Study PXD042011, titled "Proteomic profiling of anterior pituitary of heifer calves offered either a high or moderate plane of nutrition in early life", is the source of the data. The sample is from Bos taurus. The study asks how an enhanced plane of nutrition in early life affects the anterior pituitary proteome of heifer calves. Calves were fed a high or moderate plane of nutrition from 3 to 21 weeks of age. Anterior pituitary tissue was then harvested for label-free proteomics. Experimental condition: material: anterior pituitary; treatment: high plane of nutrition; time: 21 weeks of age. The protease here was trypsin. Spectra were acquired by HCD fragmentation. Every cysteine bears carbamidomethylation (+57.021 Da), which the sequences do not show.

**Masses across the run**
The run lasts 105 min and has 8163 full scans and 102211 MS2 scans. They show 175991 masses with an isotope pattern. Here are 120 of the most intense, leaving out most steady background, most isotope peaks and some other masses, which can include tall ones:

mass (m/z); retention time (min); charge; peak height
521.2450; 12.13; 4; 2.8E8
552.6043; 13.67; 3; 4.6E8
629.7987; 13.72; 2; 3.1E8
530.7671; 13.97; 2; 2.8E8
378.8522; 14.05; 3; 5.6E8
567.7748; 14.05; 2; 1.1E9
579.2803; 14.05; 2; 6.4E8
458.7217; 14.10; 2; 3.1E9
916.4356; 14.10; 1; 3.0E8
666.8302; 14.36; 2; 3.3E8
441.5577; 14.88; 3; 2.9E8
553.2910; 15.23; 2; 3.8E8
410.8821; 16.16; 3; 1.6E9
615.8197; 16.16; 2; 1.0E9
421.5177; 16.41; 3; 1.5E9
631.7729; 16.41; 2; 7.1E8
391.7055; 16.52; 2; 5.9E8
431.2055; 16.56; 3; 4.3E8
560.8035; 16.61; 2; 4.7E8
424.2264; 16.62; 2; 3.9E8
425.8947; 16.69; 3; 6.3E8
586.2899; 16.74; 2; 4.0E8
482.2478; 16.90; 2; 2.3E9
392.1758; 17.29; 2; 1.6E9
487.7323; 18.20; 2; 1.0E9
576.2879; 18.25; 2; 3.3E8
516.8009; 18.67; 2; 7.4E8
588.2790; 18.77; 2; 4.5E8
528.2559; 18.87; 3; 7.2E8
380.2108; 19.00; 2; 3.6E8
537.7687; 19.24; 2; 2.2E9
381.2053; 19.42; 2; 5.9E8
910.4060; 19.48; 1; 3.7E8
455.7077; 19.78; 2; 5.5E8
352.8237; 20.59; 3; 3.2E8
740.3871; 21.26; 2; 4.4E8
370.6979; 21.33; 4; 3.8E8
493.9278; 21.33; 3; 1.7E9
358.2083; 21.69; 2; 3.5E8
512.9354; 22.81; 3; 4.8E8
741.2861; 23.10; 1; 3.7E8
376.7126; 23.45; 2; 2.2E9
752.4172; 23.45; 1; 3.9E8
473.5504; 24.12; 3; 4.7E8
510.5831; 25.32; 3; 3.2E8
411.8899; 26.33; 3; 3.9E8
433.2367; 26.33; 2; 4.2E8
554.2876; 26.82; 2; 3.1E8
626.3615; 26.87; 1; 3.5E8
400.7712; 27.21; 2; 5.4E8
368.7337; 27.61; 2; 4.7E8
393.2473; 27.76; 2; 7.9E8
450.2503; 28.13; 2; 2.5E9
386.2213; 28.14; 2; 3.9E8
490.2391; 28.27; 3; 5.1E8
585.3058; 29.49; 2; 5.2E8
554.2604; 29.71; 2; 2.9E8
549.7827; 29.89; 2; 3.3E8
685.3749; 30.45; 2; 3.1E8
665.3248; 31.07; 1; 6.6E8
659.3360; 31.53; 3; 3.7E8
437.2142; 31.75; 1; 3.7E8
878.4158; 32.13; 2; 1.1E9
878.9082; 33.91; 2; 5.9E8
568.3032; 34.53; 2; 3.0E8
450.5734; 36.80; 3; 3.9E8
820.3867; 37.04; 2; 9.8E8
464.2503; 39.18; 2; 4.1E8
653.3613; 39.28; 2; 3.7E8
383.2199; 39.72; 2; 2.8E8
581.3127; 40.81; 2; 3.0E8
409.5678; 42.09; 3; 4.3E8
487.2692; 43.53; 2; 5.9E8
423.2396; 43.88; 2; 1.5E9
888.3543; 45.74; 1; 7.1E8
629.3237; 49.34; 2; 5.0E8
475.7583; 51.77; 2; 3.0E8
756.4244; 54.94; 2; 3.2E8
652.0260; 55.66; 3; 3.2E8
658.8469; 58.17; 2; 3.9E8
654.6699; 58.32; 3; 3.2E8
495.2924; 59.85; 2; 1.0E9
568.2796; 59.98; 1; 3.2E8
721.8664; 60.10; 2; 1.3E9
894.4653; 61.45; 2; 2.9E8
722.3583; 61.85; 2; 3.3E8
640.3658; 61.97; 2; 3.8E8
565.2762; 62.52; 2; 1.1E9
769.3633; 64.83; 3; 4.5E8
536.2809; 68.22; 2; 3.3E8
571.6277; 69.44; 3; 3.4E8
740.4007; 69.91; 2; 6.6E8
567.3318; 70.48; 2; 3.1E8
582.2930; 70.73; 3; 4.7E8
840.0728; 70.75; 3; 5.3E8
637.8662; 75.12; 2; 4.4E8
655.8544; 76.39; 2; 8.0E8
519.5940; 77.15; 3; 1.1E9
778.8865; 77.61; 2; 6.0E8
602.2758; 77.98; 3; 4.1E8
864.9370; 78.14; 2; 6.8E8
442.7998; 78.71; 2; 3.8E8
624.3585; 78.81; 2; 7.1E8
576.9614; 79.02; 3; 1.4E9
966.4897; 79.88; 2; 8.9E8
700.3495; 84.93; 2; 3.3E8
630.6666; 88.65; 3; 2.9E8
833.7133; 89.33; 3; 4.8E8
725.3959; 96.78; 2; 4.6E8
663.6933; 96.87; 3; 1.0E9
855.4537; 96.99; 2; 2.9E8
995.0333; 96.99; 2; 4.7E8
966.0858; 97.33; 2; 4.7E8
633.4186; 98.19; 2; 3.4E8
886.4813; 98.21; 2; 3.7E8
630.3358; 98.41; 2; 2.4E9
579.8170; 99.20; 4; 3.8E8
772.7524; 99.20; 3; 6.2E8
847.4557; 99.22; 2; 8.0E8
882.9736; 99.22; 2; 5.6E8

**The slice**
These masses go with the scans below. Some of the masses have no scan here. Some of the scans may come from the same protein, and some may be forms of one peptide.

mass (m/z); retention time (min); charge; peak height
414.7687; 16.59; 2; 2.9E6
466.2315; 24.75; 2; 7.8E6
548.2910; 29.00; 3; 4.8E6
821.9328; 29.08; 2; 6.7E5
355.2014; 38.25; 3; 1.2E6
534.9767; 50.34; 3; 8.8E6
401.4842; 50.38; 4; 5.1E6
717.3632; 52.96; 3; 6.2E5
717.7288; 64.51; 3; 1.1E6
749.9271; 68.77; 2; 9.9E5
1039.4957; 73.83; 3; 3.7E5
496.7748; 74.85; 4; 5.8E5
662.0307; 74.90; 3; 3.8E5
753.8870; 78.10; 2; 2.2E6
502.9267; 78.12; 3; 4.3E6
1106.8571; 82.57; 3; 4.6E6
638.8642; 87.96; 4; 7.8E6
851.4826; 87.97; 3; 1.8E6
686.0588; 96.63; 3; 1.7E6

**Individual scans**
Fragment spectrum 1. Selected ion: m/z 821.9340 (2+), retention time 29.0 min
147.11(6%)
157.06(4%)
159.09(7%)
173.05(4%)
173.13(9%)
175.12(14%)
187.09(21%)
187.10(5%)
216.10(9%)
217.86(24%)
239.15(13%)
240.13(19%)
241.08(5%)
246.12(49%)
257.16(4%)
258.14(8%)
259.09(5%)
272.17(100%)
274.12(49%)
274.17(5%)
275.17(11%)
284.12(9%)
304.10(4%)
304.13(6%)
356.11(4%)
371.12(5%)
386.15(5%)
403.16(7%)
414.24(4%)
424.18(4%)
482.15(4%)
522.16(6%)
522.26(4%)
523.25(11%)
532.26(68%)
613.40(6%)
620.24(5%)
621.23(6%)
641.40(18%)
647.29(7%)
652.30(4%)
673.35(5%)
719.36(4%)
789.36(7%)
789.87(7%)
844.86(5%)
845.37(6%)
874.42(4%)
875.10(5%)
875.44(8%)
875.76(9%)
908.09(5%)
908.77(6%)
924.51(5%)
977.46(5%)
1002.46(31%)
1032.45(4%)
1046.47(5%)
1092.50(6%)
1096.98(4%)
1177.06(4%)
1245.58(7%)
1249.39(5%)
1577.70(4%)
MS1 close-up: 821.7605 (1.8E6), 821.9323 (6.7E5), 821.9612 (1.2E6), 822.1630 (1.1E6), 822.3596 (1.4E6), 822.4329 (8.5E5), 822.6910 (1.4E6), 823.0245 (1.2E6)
Peptide candidates: {"KVGLSGVPADACAAAQK": "90%"}
Source protein: N-acylneuraminate cytidylyltransferase (CMAS, Q3SZM5)
Identified fragments:
147.11(6%) "y1"
157.06(4%) "n/a"
159.09(7%) "n/a"
173.05(4%) "n/a"
173.13(9%) "n/a"
175.12(14%) "n/a"
187.09(21%) "n/a"
187.10(5%) "n/a"
216.10(9%) "n/a"
217.86(24%) "n/a"
239.15(13%) "n/a"
240.13(19%) "n/a"
241.08(5%) "n/a"
246.12(49%) "n/a"
257.16(4%) "y2-H2O"
258.14(8%) "y2-NH3"
259.09(5%) "n/a"
272.17(100%) "n/a"
274.12(49%) "n/a"
274.17(5%) "n/a"
275.17(11%) "y2"
284.12(9%) "n/a"
304.10(4%) "n/a"
304.13(6%) "n/a"
356.11(4%) "n/a"
371.12(5%) "n/a"
386.15(5%) "n/a"
403.16(7%) "n/a"
414.24(4%) "n/a"
424.18(4%) "n/a"
482.15(4%) "n/a"
522.16(6%) "n/a"
522.26(4%) "n/a"
523.25(11%) "n/a"
532.26(68%) "n/a"
613.40(6%) "a7"
620.24(5%) "n/a"
621.23(6%) "n/a"
641.40(18%) "b7"
647.29(7%) "n/a"
652.30(4%) "n/a"
673.35(5%) "n/a"
719.36(4%) "y7"
789.36(7%) "n/a"
789.87(7%) "n/a"
844.86(5%) "n/a"
845.37(6%) "n/a"
874.42(4%) "n/a"
875.10(5%) "n/a"
875.44(8%) "n/a"
875.76(9%) "n/a"
908.09(5%) "n/a"
908.77(6%) "n/a"
924.51(5%) "b10"
977.46(5%) "n/a"
1002.46(31%) "y10"
1032.45(4%) "n/a"
1046.47(5%) "n/a"
1092.50(6%) "n/a"
1096.98(4%) "n/a"
1177.06(4%) "n/a"
1245.58(7%) "y13"
1249.39(5%) "n/a"
1577.70(4%) "n/a"

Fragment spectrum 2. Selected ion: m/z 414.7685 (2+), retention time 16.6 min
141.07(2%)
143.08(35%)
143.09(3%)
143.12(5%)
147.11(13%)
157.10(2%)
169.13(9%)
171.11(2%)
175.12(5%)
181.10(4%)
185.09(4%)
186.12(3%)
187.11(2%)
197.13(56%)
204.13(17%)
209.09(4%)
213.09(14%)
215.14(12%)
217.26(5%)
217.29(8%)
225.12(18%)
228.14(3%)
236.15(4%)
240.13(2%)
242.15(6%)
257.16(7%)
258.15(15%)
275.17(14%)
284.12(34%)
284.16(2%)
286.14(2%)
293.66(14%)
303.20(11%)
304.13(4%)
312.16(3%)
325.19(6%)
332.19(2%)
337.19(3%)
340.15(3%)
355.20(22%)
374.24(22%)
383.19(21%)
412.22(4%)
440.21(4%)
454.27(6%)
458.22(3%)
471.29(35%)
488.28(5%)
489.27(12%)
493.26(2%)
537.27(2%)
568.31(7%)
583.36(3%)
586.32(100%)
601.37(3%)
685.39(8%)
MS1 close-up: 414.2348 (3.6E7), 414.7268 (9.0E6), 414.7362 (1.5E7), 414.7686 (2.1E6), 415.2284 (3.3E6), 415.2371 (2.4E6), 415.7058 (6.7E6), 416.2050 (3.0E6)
Peptide candidates: {"VKLNIGGK": "80%", "other": "20%"}
Source protein: Gasdermin E (GSDME, E1BFC3), if the peptide is right
Identified fragments:
141.07(2%) "n/a"
143.08(35%) "n/a"
143.09(3%) "n/a"
143.12(5%) "n/a"
147.11(13%) "y1"
157.10(2%) "n/a"
169.13(9%) "n/a"
171.11(2%) "n/a"
175.12(5%) "n/a"
181.10(4%) "n/a"
185.09(4%) "n/a"
186.12(3%) "y2-H2O"
187.11(2%) "y2-NH3"
197.13(56%) "n/a"
204.13(17%) "y2"
209.09(4%) "n/a"
213.09(14%) "n/a"
215.14(12%) "n/a"
217.26(5%) "n/a"
217.29(8%) "n/a"
225.12(18%) "n/a"
228.14(3%) "n/a"
236.15(4%) "n/a"
240.13(2%) "n/a"
242.15(6%) "n/a"
257.16(7%) "n/a"
258.15(15%) "n/a"
275.17(14%) "n/a"
284.12(34%) "n/a"
284.16(2%) "n/a"
286.14(2%) "n/a"
293.66(14%) "n/a"
303.20(11%) "n/a"
304.13(4%) "n/a"
312.16(3%) "n/a"
325.19(6%) "n/a"
332.19(2%) "n/a"
337.19(3%) "n/a"
340.15(3%) "n/a"
355.20(22%) "n/a"
374.24(22%) "y4"
383.19(21%) "n/a"
412.22(4%) "n/a"
440.21(4%) "n/a"
454.27(6%) "n/a"
458.22(3%) "n/a"
471.29(35%) "n/a"
488.28(5%) "y5"
489.27(12%) "n/a"
493.26(2%) "n/a"
537.27(2%) "n/a"
568.31(7%) "n/a"
583.36(3%) "n/a"
586.32(100%) "n/a"
601.37(3%) "y6"
685.39(8%) "n/a"

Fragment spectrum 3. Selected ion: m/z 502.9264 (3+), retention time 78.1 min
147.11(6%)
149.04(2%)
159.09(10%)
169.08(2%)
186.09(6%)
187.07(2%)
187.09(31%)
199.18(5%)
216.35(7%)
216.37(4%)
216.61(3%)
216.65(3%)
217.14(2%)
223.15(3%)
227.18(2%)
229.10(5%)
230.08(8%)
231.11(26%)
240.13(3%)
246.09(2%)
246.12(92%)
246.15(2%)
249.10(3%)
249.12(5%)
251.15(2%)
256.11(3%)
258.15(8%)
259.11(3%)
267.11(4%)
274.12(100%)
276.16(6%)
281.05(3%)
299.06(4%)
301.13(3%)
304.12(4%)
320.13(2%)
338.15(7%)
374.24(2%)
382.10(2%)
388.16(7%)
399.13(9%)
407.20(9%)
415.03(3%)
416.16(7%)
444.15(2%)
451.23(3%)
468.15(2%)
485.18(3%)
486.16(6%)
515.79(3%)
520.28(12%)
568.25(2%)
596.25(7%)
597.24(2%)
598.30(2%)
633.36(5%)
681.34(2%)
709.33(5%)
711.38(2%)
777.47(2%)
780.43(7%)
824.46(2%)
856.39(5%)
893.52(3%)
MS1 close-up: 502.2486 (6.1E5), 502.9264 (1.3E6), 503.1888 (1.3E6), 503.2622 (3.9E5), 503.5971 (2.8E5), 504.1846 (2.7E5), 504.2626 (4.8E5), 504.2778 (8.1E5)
Peptide candidates: {"EFAEHIFLLMEK": "99%"}
Source protein: N-acylneuraminate cytidylyltransferase (CMAS, Q3SZM5)
Identified fragments:
147.11(6%) "y1"
149.04(2%) "n/a"
159.09(10%) "n/a"
169.08(2%) "n/a"
186.09(6%) "n/a"
187.07(2%) "n/a"
187.09(31%) "n/a"
199.18(5%) "n/a"
216.35(7%) "n/a"
216.37(4%) "n/a"
216.61(3%) "n/a"
216.65(3%) "n/a"
217.14(2%) "n/a"
223.15(3%) "n/a"
227.18(2%) "n/a"
229.10(5%) "n/a"
230.08(8%) "n/a"
231.11(26%) "n/a"
240.13(3%) "n/a"
246.09(2%) "n/a"
246.12(92%) "n/a"
246.15(2%) "n/a"
249.10(3%) "n/a"
249.12(5%) "a2"
251.15(2%) "n/a"
256.11(3%) "n/a"
258.15(8%) "y2-H2O"
259.11(3%) "b2-H2O"
267.11(4%) "n/a"
274.12(100%) "n/a"
276.16(6%) "y2"
281.05(3%) "n/a"
299.06(4%) "n/a"
301.13(3%) "n/a"
304.12(4%) "n/a"
320.13(2%) "n/a"
338.15(7%) "n/a"
374.24(2%) "n/a"
382.10(2%) "n/a"
388.16(7%) "n/a"
399.13(9%) "n/a"
407.20(9%) "y3"
415.03(3%) "n/a"
416.16(7%) "n/a"
444.15(2%) "n/a"
451.23(3%) "n/a"
468.15(2%) "n/a"
485.18(3%) "n/a"
486.16(6%) "n/a"
515.79(3%) "y8^2"
520.28(12%) "y4"
568.25(2%) "n/a"
596.25(7%) "b5-H2O"
597.24(2%) "n/a"
598.30(2%) "n/a"
633.36(5%) "y5"
681.34(2%) "n/a"
709.33(5%) "b6-H2O"
711.38(2%) "n/a"
777.47(2%) "n/a"
780.43(7%) "y6"
824.46(2%) "n/a"
856.39(5%) "b7-H2O"
893.52(3%) "y7"

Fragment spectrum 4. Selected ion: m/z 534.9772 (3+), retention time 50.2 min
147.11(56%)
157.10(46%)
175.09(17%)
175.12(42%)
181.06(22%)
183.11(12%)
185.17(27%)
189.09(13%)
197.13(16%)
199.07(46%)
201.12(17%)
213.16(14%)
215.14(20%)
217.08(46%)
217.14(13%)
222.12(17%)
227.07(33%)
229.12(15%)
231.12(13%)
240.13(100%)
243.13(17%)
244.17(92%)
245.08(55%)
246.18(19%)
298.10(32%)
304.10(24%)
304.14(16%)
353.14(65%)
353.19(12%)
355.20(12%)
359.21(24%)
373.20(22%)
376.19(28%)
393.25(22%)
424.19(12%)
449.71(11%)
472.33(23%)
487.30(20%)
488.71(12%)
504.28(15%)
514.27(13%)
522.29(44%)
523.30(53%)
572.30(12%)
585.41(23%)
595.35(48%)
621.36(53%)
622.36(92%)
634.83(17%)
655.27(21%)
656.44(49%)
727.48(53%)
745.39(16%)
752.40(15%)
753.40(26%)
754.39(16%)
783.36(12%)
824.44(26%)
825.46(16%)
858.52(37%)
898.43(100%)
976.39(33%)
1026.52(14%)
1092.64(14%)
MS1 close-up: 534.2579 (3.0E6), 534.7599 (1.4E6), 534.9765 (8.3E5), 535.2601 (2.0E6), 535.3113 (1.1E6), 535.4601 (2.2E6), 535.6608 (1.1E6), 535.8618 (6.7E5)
Peptide candidates: {"GVEKPPHMAALILAR": "99%"}
Source protein: N-acylneuraminate cytidylyltransferase (CMAS, Q3SZM5)
Identified fragments:
147.11(56%) "n/a"
157.10(46%) "b2"
175.09(17%) "n/a"
175.12(42%) "y1"
181.06(22%) "n/a"
183.11(12%) "n/a"
185.17(27%) "n/a"
189.09(13%) "n/a"
197.13(16%) "n/a"
199.07(46%) "n/a"
201.12(17%) "n/a"
213.16(14%) "n/a"
215.14(20%) "n/a"
217.08(46%) "n/a"
217.14(13%) "n/a"
222.12(17%) "n/a"
227.07(33%) "n/a"
229.12(15%) "n/a"
231.12(13%) "n/a"
240.13(100%) "n/a"
243.13(17%) "n/a"
244.17(92%) "n/a"
245.08(55%) "n/a"
246.18(19%) "n/a"
298.10(32%) "n/a"
304.10(24%) "n/a"
304.14(16%) "n/a"
353.14(65%) "n/a"
353.19(12%) "n/a"
355.20(12%) "n/a"
359.21(24%) "n/a"
373.20(22%) "b7^2"
376.19(28%) "n/a"
393.25(22%) "n/a"
424.19(12%) "n/a"
449.71(11%) "n/a"
472.33(23%) "y4"
487.30(20%) "n/a"
488.71(12%) "n/a"
504.28(15%) "n/a"
514.27(13%) "n/a"
522.29(44%) "n/a"
523.30(53%) "n/a"
572.30(12%) "n/a"
585.41(23%) "y5"
595.35(48%) "y11^2"
621.36(53%) "n/a"
622.36(92%) "n/a"
634.83(17%) "n/a"
655.27(21%) "n/a"
656.44(49%) "y6"
727.48(53%) "y7"
745.39(16%) "b7"
752.40(15%) "n/a"
753.40(26%) "n/a"
754.39(16%) "n/a"
783.36(12%) "n/a"
824.44(26%) "n/a"
825.46(16%) "n/a"
858.52(37%) "y8"
898.43(100%) "n/a"
976.39(33%) "n/a"
1026.52(14%) "n/a"
1092.64(14%) "y10"
Probable second peptide in the scan: EDAMVEFVK (2+, m/z 534.26): y1 147.11, b2 245.08, y2 246.18, y3 393.25, y4 522.29, y5 621.36, y6 752.40

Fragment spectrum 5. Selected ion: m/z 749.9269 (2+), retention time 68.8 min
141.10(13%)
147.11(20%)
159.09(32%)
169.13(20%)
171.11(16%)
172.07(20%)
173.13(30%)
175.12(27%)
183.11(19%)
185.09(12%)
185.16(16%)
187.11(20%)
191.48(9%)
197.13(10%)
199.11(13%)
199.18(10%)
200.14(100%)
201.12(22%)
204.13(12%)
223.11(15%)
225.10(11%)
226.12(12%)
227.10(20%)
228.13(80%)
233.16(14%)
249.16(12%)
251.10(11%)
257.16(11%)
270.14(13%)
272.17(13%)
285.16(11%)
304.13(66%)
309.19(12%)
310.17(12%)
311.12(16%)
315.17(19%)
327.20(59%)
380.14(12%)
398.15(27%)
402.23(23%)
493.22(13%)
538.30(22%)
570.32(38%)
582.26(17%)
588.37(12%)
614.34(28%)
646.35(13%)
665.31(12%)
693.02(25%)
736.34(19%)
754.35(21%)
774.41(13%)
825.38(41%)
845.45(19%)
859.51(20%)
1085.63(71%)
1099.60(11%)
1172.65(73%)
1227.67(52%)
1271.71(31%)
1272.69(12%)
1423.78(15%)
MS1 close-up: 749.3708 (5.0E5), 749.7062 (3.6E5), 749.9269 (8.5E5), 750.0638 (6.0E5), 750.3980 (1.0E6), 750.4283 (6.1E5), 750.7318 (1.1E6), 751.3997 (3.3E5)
Peptide candidates: {"NLVSPEGTLATVGLK": "90%"}
Source protein: Dmx like 2 (DMXL2, F1MWB8)
Identified fragments:
141.10(13%) "n/a"
147.11(20%) "y1"
159.09(32%) "n/a"
169.13(20%) "n/a"
171.11(16%) "n/a"
172.07(20%) "n/a"
173.13(30%) "n/a"
175.12(27%) "n/a"
183.11(19%) "n/a"
185.09(12%) "n/a"
185.16(16%) "n/a"
187.11(20%) "n/a"
191.48(9%) "n/a"
197.13(10%) "n/a"
199.11(13%) "n/a"
199.18(10%) "n/a"
200.14(100%) "a2"
201.12(22%) "n/a"
204.13(12%) "n/a"
223.11(15%) "n/a"
225.10(11%) "n/a"
226.12(12%) "n/a"
227.10(20%) "n/a"
228.13(80%) "b2"
233.16(14%) "n/a"
249.16(12%) "n/a"
251.10(11%) "n/a"
257.16(11%) "n/a"
270.14(13%) "n/a"
272.17(13%) "n/a"
285.16(11%) "n/a"
304.13(66%) "n/a"
309.19(12%) "b3-H2O"
310.17(12%) "b3-NH3"
311.12(16%) "n/a"
315.17(19%) "n/a"
327.20(59%) "b3"
380.14(12%) "n/a"
398.15(27%) "n/a"
402.23(23%) "n/a"
493.22(13%) "n/a"
538.30(22%) "n/a"
570.32(38%) "n/a"
582.26(17%) "n/a"
588.37(12%) "y6"
614.34(28%) "n/a"
646.35(13%) "n/a"
665.31(12%) "n/a"
693.02(25%) "n/a"
736.34(19%) "n/a"
754.35(21%) "n/a"
774.41(13%) "n/a"
825.38(41%) "n/a"
845.45(19%) "n/a"
859.51(20%) "y9"
1085.63(71%) "y11"
1099.60(11%) "n/a"
1172.65(73%) "y12"
1227.67(52%) "n/a"
1271.71(31%) "y13"
1272.69(12%) "n/a"
1423.78(15%) "n/a"

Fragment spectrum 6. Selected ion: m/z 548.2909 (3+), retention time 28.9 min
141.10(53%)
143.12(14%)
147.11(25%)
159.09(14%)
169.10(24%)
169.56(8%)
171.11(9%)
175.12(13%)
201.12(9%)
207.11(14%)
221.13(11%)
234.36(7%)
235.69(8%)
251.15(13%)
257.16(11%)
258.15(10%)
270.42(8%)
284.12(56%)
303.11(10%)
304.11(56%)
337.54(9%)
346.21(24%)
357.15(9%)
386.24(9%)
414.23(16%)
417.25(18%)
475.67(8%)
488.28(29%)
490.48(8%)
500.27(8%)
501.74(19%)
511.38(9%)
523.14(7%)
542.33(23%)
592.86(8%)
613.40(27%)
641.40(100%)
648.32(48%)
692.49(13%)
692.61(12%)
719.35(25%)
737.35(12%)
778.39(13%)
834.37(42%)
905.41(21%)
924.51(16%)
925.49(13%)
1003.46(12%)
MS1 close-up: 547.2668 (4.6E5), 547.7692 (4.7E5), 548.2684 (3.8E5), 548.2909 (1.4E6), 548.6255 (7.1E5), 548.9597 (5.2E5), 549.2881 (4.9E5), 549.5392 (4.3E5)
The same neutral mass as scan 1, in a different charge state and at about the same time. Recurring here: that scan's b7, b10, y1 and y7.
Peptide candidates: {"KVGLSGVPADACAAAQK": "99%"}
Source protein: N-acylneuraminate cytidylyltransferase (CMAS, Q3SZM5)
Identified fragments:
141.10(53%) "int PA-CO"
143.12(14%) "int GL-CO"
147.11(25%) "y1"
159.09(14%) "n/a"
169.10(24%) "int PA"
169.56(8%) "n/a"
171.11(9%) "int GL"
175.12(13%) "n/a"
201.12(9%) "int LS"
207.11(14%) "n/a"
221.13(11%) "n/a"
234.36(7%) "n/a"
235.69(8%) "n/a"
251.15(13%) "n/a"
257.16(11%) "y2-H2O"
258.15(10%) "y2-NH3"
270.42(8%) "n/a"
284.12(56%) "int PAD"
303.11(10%) "int ACA"
304.11(56%) "n/a"
337.54(9%) "n/a"
346.21(24%) "y3"
357.15(9%) "n/a"
386.24(9%) "n/a"
414.23(16%) "n/a"
417.25(18%) "y4"
475.67(8%) "n/a"
488.28(29%) "y5"
490.48(8%) "n/a"
500.27(8%) "n/a"
501.74(19%) "y10^2"
511.38(9%) "n/a"
523.14(7%) "n/a"
542.33(23%) "b6"
592.86(8%) "n/a"
613.40(27%) "a7"
641.40(100%) "b7"
648.32(48%) "y6"
692.49(13%) "n/a"
692.61(12%) "n/a"
719.35(25%) "y7"
737.35(12%) "n/a"
778.39(13%) "n/a"
834.37(42%) "y8"
905.41(21%) "y9"
924.51(16%) "b10"
925.49(13%) "n/a"
1003.46(12%) "n/a"

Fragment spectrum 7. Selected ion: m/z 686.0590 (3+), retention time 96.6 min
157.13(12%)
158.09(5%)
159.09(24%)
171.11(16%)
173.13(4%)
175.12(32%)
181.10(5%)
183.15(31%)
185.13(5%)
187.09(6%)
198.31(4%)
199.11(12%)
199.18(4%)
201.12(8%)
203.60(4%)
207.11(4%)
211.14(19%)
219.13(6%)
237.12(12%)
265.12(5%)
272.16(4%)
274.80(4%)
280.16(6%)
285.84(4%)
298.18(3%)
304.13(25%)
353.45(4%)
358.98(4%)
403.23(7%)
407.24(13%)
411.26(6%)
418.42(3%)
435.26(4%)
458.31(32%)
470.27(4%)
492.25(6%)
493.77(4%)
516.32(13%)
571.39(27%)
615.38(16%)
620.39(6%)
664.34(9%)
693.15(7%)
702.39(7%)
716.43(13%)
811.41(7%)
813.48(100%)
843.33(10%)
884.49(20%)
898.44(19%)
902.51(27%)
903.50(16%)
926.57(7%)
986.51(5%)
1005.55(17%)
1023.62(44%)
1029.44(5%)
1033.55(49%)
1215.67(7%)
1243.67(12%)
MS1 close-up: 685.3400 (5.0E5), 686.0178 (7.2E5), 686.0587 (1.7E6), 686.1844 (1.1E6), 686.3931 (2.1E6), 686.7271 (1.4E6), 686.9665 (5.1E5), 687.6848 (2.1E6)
Peptide candidates: {"TYARPIISMPLPTVLLDR": "99%"}
Source protein: Dmx like 2 (DMXL2, F1MWB8)
Identified fragments:
157.13(12%) "n/a"
158.09(5%) "y1-NH3"
159.09(24%) "n/a"
171.11(16%) "int PT-CO"
173.13(4%) "int IS-CO"
175.12(32%) "y1"
181.10(5%) "int PT-H2O"
183.15(31%) "int PI-CO"
185.13(5%) "n/a"
187.09(6%) "n/a"
198.31(4%) "n/a"
199.11(12%) "int PT"
199.18(4%) "n/a"
201.12(8%) "int IS"
203.60(4%) "n/a"
207.11(4%) "n/a"
211.14(19%) "int PI"
219.13(6%) "n/a"
237.12(12%) "a2"
265.12(5%) "b2"
272.16(4%) "n/a"
274.80(4%) "n/a"
280.16(6%) "int PTV-H2O"
285.84(4%) "n/a"
298.18(3%) "int PTV"
304.13(25%) "n/a"
353.45(4%) "n/a"
358.98(4%) "n/a"
403.23(7%) "y3"
407.24(13%) "y7^2"
411.26(6%) "int PIIS"
418.42(3%) "n/a"
435.26(4%) "n/a"
458.31(32%) "n/a"
470.27(4%) "n/a"
492.25(6%) "b4"
493.77(4%) "n/a"
516.32(13%) "y4"
571.39(27%) "n/a"
615.38(16%) "y5"
620.39(6%) "n/a"
664.34(9%) "n/a"
693.15(7%) "n/a"
702.39(7%) "b6"
716.43(13%) "y6"
811.41(7%) "n/a"
813.48(100%) "y7"
843.33(10%) "n/a"
884.49(20%) "b8-H2O"
898.44(19%) "n/a"
902.51(27%) "b8"
903.50(16%) "n/a"
926.57(7%) "y8"
986.51(5%) "n/a"
1005.55(17%) "a9"
1023.62(44%) "y9"
1029.44(5%) "n/a"
1033.55(49%) "b9"
1215.67(7%) "n/a"
1243.67(12%) "b11"

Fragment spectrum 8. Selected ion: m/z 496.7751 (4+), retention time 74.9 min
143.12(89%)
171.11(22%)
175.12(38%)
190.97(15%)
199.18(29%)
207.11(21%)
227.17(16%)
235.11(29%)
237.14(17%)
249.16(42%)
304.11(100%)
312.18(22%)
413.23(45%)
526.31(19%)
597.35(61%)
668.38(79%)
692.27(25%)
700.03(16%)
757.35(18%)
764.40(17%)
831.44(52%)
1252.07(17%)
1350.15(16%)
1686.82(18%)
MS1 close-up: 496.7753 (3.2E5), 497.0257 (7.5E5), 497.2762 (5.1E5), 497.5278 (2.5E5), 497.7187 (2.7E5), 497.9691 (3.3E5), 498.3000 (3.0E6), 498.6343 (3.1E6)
Peptide candidates: {"GLVHTQAGYLLYAALTHR": "99%"}
Source protein: Acetyl-coenzyme A synthetase (ACSS1, A4FUC5)
Identified fragments:
143.12(89%) "a2"
171.11(22%) "b2"
175.12(38%) "y1"
190.97(15%) "n/a"
199.18(29%) "int LL-CO"
207.11(21%) "int YA-CO"
227.17(16%) "int LL"
235.11(29%) "int YA"
237.14(17%) "int VH"
249.16(42%) "n/a"
304.11(100%) "n/a"
312.18(22%) "y2"
413.23(45%) "y3"
526.31(19%) "y4"
597.35(61%) "y5"
668.38(79%) "y6"
692.27(25%) "n/a"
700.03(16%) "n/a"
757.35(18%) "n/a"
764.40(17%) "b8"
831.44(52%) "y7"
1252.07(17%) "n/a"
1350.15(16%) "n/a"
1686.82(18%) "n/a"

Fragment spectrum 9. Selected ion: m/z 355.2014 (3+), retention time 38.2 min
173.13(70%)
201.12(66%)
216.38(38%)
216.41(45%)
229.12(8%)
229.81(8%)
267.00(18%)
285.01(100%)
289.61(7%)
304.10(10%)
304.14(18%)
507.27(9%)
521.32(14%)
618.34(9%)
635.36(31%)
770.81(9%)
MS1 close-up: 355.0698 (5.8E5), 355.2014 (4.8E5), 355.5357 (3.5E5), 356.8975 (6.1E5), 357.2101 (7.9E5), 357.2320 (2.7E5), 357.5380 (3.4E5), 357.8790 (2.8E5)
Peptide candidates: {"SLDINAFRK": "90%"}
Source protein: Stromal membrane-associated protein 2 (SMAP2, Q5EA00)
Identified fragments:
173.13(70%) "a2"
201.12(66%) "b2"
216.38(38%) "n/a"
216.41(45%) "n/a"
229.12(8%) "int LD"
229.81(8%) "n/a"
267.00(18%) "n/a"
285.01(100%) "n/a"
289.61(7%) "n/a"
304.10(10%) "n/a"
304.14(18%) "n/a"
507.27(9%) "n/a"
521.32(14%) "y4"
618.34(9%) "y5-NH3"
635.36(31%) "y5"
770.81(9%) "n/a"

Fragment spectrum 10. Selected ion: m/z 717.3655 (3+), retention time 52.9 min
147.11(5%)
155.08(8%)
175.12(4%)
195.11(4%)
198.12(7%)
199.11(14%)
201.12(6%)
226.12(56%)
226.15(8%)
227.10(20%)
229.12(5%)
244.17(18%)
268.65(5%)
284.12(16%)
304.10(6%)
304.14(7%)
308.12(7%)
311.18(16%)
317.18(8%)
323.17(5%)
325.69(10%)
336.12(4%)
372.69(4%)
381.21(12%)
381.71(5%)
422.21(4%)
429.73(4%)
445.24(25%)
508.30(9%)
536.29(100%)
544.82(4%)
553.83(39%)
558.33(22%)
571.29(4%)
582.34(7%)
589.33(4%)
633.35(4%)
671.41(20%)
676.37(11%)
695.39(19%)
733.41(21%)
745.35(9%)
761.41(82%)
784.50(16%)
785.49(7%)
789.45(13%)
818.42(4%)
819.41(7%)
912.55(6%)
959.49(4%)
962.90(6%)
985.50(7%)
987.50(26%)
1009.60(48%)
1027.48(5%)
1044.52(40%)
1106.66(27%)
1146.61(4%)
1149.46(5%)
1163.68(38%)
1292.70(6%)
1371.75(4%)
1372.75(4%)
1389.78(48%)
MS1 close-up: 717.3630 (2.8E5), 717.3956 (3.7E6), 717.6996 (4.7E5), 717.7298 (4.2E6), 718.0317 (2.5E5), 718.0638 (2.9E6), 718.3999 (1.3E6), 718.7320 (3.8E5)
Peptide candidates: {"VEYQEDRNDLVISETALR": "90%"}
Source protein: Adenylyl cyclase-associated protein (CAP2, A0A3Q1MG38)
Identified fragments:
147.11(5%) "n/a"
155.08(8%) "n/a"
175.12(4%) "y1"
195.11(4%) "n/a"
198.12(7%) "n/a"
199.11(14%) "n/a"
201.12(6%) "a2"
226.12(56%) "n/a"
226.15(8%) "n/a"
227.10(20%) "n/a"
229.12(5%) "b2"
244.17(18%) "n/a"
268.65(5%) "n/a"
284.12(16%) "n/a"
304.10(6%) "n/a"
304.14(7%) "n/a"
308.12(7%) "n/a"
311.18(16%) "n/a"
317.18(8%) "n/a"
323.17(5%) "n/a"
325.69(10%) "n/a"
336.12(4%) "n/a"
372.69(4%) "n/a"
381.21(12%) "n/a"
381.71(5%) "n/a"
422.21(4%) "n/a"
429.73(4%) "n/a"
445.24(25%) "n/a"
508.30(9%) "n/a"
536.29(100%) "n/a"
544.82(4%) "n/a"
553.83(39%) "n/a"
558.33(22%) "n/a"
571.29(4%) "n/a"
582.34(7%) "n/a"
589.33(4%) "y5"
633.35(4%) "n/a"
671.41(20%) "n/a"
676.37(11%) "y6"
695.39(19%) "n/a"
733.41(21%) "n/a"
745.35(9%) "n/a"
761.41(82%) "n/a"
784.50(16%) "n/a"
785.49(7%) "n/a"
789.45(13%) "y7"
818.42(4%) "n/a"
819.41(7%) "n/a"
912.55(6%) "n/a"
959.49(4%) "n/a"
962.90(6%) "n/a"
985.50(7%) "n/a"
987.50(26%) "n/a"
1009.60(48%) "n/a"
1027.48(5%) "n/a"
1044.52(40%) "n/a"
1106.66(27%) "n/a"
1146.61(4%) "n/a"
1149.46(5%) "b9"
1163.68(38%) "n/a"
1292.70(6%) "n/a"
1371.75(4%) "n/a"
1372.75(4%) "n/a"
1389.78(48%) "n/a"
Probable second peptide in the scan: GPRPQPQPEGPPQLLLGGSPK (3+, m/z 717.40): y1 147.11, b2 155.08, y2 244.17, b3 311.18, y5 445.24, b5 536.29, y6 558.33, b6 633.35, y7 671.41, b7 761.41, y8 784.50, y9 912.55, b9 987.50, y10 1009.60, b10 1044.52, y11 1106.66, y12 1163.68, y14 1389.78

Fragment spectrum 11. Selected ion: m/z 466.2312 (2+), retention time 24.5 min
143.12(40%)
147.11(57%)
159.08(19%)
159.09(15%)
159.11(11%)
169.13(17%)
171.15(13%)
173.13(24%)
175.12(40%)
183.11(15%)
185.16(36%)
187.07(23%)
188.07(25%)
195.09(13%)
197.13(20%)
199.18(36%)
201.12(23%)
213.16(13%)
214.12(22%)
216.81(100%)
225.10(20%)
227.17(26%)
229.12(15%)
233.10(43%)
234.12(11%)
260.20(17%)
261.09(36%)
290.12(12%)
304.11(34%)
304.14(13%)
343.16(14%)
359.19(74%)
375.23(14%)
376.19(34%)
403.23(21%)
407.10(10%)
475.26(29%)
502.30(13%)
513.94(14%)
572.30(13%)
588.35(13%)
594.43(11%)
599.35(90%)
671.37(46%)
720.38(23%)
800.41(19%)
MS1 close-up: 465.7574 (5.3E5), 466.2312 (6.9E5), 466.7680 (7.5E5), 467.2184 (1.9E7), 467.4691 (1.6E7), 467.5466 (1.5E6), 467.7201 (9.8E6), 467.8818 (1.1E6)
Peptide candidates: {"MEVNVPDK": "99%"}
Source protein: N-acylneuraminate cytidylyltransferase (CMAS, Q3SZM5)
Identified fragments:
143.12(40%) "n/a"
147.11(57%) "y1"
159.08(19%) "n/a"
159.09(15%) "n/a"
159.11(11%) "n/a"
169.13(17%) "n/a"
171.15(13%) "n/a"
173.13(24%) "n/a"
175.12(40%) "n/a"
183.11(15%) "n/a"
185.16(36%) "n/a"
187.07(23%) "n/a"
188.07(25%) "n/a"
195.09(13%) "n/a"
197.13(20%) "n/a"
199.18(36%) "n/a"
201.12(23%) "n/a"
213.16(13%) "n/a"
214.12(22%) "n/a"
216.81(100%) "n/a"
225.10(20%) "n/a"
227.17(26%) "n/a"
229.12(15%) "n/a"
233.10(43%) "a2"
234.12(11%) "n/a"
260.20(17%) "n/a"
261.09(36%) "b2"
290.12(12%) "n/a"
304.11(34%) "n/a"
304.14(13%) "n/a"
343.16(14%) "int EVN"
359.19(74%) "y3"
375.23(14%) "n/a"
376.19(34%) "n/a"
403.23(21%) "n/a"
407.10(10%) "n/a"
475.26(29%) "n/a"
502.30(13%) "n/a"
513.94(14%) "n/a"
572.30(13%) "y5"
588.35(13%) "n/a"
594.43(11%) "n/a"
599.35(90%) "n/a"
671.37(46%) "y6"
720.38(23%) "n/a"
800.41(19%) "y7"

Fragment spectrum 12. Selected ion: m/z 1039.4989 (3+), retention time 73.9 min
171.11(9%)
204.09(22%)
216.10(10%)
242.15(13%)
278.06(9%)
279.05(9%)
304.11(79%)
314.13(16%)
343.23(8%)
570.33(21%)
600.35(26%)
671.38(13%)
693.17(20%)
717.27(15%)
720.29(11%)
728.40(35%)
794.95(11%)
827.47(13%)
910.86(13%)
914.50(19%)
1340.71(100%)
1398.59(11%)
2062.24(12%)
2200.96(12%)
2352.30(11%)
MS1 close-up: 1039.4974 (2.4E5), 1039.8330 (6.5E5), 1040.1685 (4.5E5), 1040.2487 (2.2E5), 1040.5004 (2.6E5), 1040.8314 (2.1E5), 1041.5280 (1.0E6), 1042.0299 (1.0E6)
Peptide candidates: {"MDHFEGPPPNYINTYPTDLSVGAGPASLR": "90%"}
Source protein: Dmx like 2 (DMXL2, F1MWB8)
Identified fragments:
171.11(9%) "n/a"
204.09(22%) "n/a"
216.10(10%) "n/a"
242.15(13%) "n/a"
278.06(9%) "n/a"
279.05(9%) "n/a"
304.11(79%) "n/a"
314.13(16%) "int PTD"
343.23(8%) "n/a"
570.33(21%) "n/a"
600.35(26%) "y6"
671.38(13%) "y7"
693.17(20%) "n/a"
717.27(15%) "b6"
720.29(11%) "n/a"
728.40(35%) "y8"
794.95(11%) "n/a"
827.47(13%) "y9"
910.86(13%) "n/a"
914.50(19%) "y10"
1340.71(100%) "y14"
1398.59(11%) "b12"
2062.24(12%) "n/a"
2200.96(12%) "n/a"
2352.30(11%) "n/a"

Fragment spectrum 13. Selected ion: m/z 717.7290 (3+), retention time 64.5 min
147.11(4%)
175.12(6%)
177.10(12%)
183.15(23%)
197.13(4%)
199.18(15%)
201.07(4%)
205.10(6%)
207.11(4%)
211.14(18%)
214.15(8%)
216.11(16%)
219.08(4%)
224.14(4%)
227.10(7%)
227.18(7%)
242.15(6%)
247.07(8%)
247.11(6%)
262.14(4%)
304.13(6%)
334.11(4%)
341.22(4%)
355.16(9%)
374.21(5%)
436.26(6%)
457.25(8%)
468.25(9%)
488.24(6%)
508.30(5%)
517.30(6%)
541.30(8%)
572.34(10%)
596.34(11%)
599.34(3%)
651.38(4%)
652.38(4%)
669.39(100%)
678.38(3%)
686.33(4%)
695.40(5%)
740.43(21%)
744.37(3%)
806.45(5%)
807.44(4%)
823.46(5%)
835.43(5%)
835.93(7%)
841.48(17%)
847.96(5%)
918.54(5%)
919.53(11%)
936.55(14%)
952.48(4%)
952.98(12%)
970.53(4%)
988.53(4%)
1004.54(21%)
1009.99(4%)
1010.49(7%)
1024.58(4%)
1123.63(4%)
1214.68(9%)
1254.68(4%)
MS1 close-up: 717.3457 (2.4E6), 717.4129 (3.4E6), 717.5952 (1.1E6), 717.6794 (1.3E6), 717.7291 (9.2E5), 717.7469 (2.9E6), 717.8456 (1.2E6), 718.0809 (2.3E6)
Peptide candidates: {"LITEPTEIMVSERPPKPLT": "90%"}
Source protein: Adenylyl cyclase-associated protein (CAP2, A0A3Q1MG38)
Identified fragments:
147.11(4%) "n/a"
175.12(6%) "n/a"
177.10(12%) "n/a"
183.15(23%) "n/a"
197.13(4%) "n/a"
199.18(15%) "a2"
201.07(4%) "n/a"
205.10(6%) "n/a"
207.11(4%) "n/a"
211.14(18%) "n/a"
214.15(8%) "n/a"
216.11(16%) "n/a"
219.08(4%) "n/a"
224.14(4%) "n/a"
227.10(7%) "n/a"
227.18(7%) "b2"
242.15(6%) "n/a"
247.07(8%) "n/a"
247.11(6%) "n/a"
262.14(4%) "n/a"
304.13(6%) "n/a"
334.11(4%) "n/a"
341.22(4%) "n/a"
355.16(9%) "n/a"
374.21(5%) "n/a"
436.26(6%) "n/a"
457.25(8%) "n/a"
468.25(9%) "n/a"
488.24(6%) "n/a"
508.30(5%) "n/a"
517.30(6%) "n/a"
541.30(8%) "n/a"
572.34(10%) "n/a"
596.34(11%) "n/a"
599.34(3%) "n/a"
651.38(4%) "n/a"
652.38(4%) "n/a"
669.39(100%) "n/a"
678.38(3%) "n/a"
686.33(4%) "n/a"
695.40(5%) "n/a"
740.43(21%) "n/a"
744.37(3%) "n/a"
806.45(5%) "n/a"
807.44(4%) "n/a"
823.46(5%) "n/a"
835.43(5%) "n/a"
835.93(7%) "n/a"
841.48(17%) "n/a"
847.96(5%) "y15^2"
918.54(5%) "n/a"
919.53(11%) "y8-H2O"
936.55(14%) "n/a"
952.48(4%) "n/a"
952.98(12%) "n/a"
970.53(4%) "n/a"
988.53(4%) "n/a"
1004.54(21%) "n/a"
1009.99(4%) "n/a"
1010.49(7%) "n/a"
1024.58(4%) "y9"
1123.63(4%) "y10"
1214.68(9%) "n/a"
1254.68(4%) "y11"
Probable second peptide in the scan: QLVKPEQLPIYTAPPLQSK (3+, m/z 717.41): y1 147.11, b2 242.15, y6 669.39, y7 740.43, b7 823.46, b8 936.55, y9 1004.54, y11 1214.68

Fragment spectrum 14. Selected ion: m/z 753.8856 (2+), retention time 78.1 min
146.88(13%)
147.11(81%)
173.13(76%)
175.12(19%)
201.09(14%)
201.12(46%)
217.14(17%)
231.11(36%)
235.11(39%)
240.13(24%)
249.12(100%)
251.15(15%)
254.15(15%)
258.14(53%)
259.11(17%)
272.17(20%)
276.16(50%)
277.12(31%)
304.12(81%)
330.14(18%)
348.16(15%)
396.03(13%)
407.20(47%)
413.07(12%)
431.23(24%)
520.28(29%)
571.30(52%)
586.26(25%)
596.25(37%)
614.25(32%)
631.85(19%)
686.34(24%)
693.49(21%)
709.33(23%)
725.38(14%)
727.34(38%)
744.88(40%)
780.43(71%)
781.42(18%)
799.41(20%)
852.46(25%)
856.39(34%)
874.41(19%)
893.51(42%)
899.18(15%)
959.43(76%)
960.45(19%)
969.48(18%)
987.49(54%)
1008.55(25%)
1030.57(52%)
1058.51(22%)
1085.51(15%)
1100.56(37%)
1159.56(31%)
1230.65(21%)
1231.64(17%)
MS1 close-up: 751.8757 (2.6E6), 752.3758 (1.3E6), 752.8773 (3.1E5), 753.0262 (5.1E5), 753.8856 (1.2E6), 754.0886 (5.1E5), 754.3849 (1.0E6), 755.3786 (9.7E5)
Same neutral mass as scan 3, at another charge and at about the same time. The peaks in common include that scan's y1, y2, y3, y4, y6 and y7.
Peptide candidates: {"EFAEHIFLLMEK": "99%"}
Source protein: N-acylneuraminate cytidylyltransferase (CMAS, Q3SZM5)
Identified fragments:
146.88(13%) "n/a"
147.11(81%) "y1"
173.13(76%) "n/a"
175.12(19%) "n/a"
201.09(14%) "int AE"
201.12(46%) "n/a"
217.14(17%) "n/a"
231.11(36%) "n/a"
235.11(39%) "n/a"
240.13(24%) "n/a"
249.12(100%) "a2"
251.15(15%) "int HI"
254.15(15%) "n/a"
258.14(53%) "y2-H2O"
259.11(17%) "b2-H2O"
272.17(20%) "n/a"
276.16(50%) "y2"
277.12(31%) "b2"
304.12(81%) "n/a"
330.14(18%) "b3-H2O"
348.16(15%) "b3"
396.03(13%) "n/a"
407.20(47%) "y3"
413.07(12%) "n/a"
431.23(24%) "n/a"
520.28(29%) "y4"
571.30(52%) "y9-H2O^2"
586.26(25%) "a5"
596.25(37%) "b5-H2O"
614.25(32%) "b5"
631.85(19%) "n/a"
686.34(24%) "n/a"
693.49(21%) "n/a"
709.33(23%) "b6-H2O"
725.38(14%) "n/a"
727.34(38%) "b6"
744.88(40%) "parent-H2O^2"
780.43(71%) "y6"
781.42(18%) "n/a"
799.41(20%) "n/a"
852.46(25%) "n/a"
856.39(34%) "b7-H2O"
874.41(19%) "b7"
893.51(42%) "y7"
899.18(15%) "n/a"
959.43(76%) "n/a"
960.45(19%) "n/a"
969.48(18%) "b8-H2O"
987.49(54%) "b8"
1008.55(25%) "n/a"
1030.57(52%) "y8"
1058.51(22%) "n/a"
1085.51(15%) "n/a"
1100.56(37%) "b9"
1159.56(31%) "n/a"
1230.65(21%) "y10"
1231.64(17%) "b10"

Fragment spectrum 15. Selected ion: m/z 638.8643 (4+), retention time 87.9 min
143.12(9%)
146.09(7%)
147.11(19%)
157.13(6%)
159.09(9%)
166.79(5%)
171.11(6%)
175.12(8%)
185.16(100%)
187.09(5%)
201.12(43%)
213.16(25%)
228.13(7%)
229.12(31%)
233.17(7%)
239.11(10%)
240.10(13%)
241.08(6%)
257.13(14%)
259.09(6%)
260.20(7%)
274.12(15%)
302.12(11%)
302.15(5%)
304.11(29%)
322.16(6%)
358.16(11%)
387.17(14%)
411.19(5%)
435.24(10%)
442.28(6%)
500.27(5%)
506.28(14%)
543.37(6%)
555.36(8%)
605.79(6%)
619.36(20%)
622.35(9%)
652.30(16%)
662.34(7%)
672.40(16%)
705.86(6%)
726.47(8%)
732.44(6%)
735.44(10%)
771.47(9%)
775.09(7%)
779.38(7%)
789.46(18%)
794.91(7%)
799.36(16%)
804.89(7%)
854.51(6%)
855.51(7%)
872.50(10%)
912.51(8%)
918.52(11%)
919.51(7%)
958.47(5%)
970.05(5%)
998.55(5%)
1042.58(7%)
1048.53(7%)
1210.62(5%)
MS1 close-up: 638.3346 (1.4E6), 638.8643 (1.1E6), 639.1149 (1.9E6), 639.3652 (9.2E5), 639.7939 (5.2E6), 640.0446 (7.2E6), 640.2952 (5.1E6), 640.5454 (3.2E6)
Peptide candidates: {"LVQQFLTLRPDQQLHIFNTLK": "90%"}
Source protein: Phosphatidate cytidylyltransferase 2 (CDS2, A0JNC1)
Identified fragments:
143.12(9%) "n/a"
146.09(7%) "n/a"
147.11(19%) "y1"
157.13(6%) "n/a"
159.09(9%) "n/a"
166.79(5%) "n/a"
171.11(6%) "n/a"
175.12(8%) "n/a"
185.16(100%) "a2"
187.09(5%) "n/a"
201.12(43%) "n/a"
213.16(25%) "b2"
228.13(7%) "n/a"
229.12(31%) "n/a"
233.17(7%) "n/a"
239.11(10%) "n/a"
240.10(13%) "n/a"
241.08(6%) "n/a"
257.13(14%) "n/a"
259.09(6%) "n/a"
260.20(7%) "y2"
274.12(15%) "n/a"
302.12(11%) "n/a"
302.15(5%) "n/a"
304.11(29%) "n/a"
322.16(6%) "n/a"
358.16(11%) "n/a"
387.17(14%) "n/a"
411.19(5%) "n/a"
435.24(10%) "n/a"
442.28(6%) "n/a"
500.27(5%) "n/a"
506.28(14%) "n/a"
543.37(6%) "n/a"
555.36(8%) "n/a"
605.79(6%) "n/a"
619.36(20%) "n/a"
622.35(9%) "y5"
652.30(16%) "n/a"
662.34(7%) "n/a"
672.40(16%) "n/a"
705.86(6%) "n/a"
726.47(8%) "n/a"
732.44(6%) "n/a"
735.44(10%) "y6"
771.47(9%) "n/a"
775.09(7%) "n/a"
779.38(7%) "n/a"
789.46(18%) "n/a"
794.91(7%) "n/a"
799.36(16%) "n/a"
804.89(7%) "n/a"
854.51(6%) "n/a"
855.51(7%) "n/a"
872.50(10%) "y7"
912.51(8%) "y15^2"
918.52(11%) "n/a"
919.51(7%) "n/a"
958.47(5%) "n/a"
970.05(5%) "n/a"
998.55(5%) "n/a"
1042.58(7%) "y17^2"
1048.53(7%) "n/a"
1210.62(5%) "n/a"
Probable second peptide in the scan: DLEEGILALM(ox)R (2+, m/z 638.33): y1 175.12, b2 229.12, b3 358.16, y3 435.24, y4 506.28, y5 619.36, y6 732.44, y7 789.46

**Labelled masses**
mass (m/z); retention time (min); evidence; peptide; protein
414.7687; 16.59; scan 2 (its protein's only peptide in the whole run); VKLNIGGK (uncertain); GSDME, if the peptide is right (rests on one peptide)
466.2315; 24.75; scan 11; MEVNVPDK; CMAS
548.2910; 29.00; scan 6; KVGLSGVPADACAAAQK; CMAS
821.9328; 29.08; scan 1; KVGLSGVPADACAAAQK; CMAS
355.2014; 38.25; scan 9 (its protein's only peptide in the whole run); SLDINAFRK; SMAP2 (rests on one peptide)
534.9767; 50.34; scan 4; GVEKPPHMAALILAR; CMAS
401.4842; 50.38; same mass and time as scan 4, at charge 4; GVEKPPHMAALILAR; CMAS
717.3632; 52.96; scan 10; VEYQEDRNDLVISETALR; CAP2
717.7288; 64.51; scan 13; LITEPTEIMVSERPPKPLT; CAP2
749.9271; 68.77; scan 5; NLVSPEGTLATVGLK; DMXL2
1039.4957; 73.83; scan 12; MDHFEGPPPNYINTYPTDLSVGAGPASLR; DMXL2
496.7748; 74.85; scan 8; GLVHTQAGYLLYAALTHR; ACSS1
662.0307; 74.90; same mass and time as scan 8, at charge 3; GLVHTQAGYLLYAALTHR; ACSS1
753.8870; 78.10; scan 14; EFAEHIFLLMEK; CMAS
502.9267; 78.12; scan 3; EFAEHIFLLMEK; CMAS
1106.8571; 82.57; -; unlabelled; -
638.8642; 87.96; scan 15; LVQQFLTLRPDQQLHIFNTLK; CDS2
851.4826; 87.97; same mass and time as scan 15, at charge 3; LVQQFLTLRPDQQLHIFNTLK; CDS2
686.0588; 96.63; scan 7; TYARPIISMPLPTVLLDR; DMXL2

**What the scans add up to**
- Scans 1, 3, 4, 6, 11 and 14: 4 peptides of N-acylneuraminate cytidylyltransferase (CMAS, Q3SZM5). These scans cover residues 38-52, 343-350, 383-399 and 416-427 of its 434 residues.
- Scans 5, 7 and 12: 3 peptides of Dmx like 2 (DMXL2, F1MWB8). These scans cover residues 476-493, 1853-1867 and 2561-2589 of its 3057 residues.
- Scans 10 and 13: 2 peptides of Adenylyl cyclase-associated protein (CAP2, A0A3Q1MG38). These scans cover residues 341-358 and 475-493 of its 493 residues.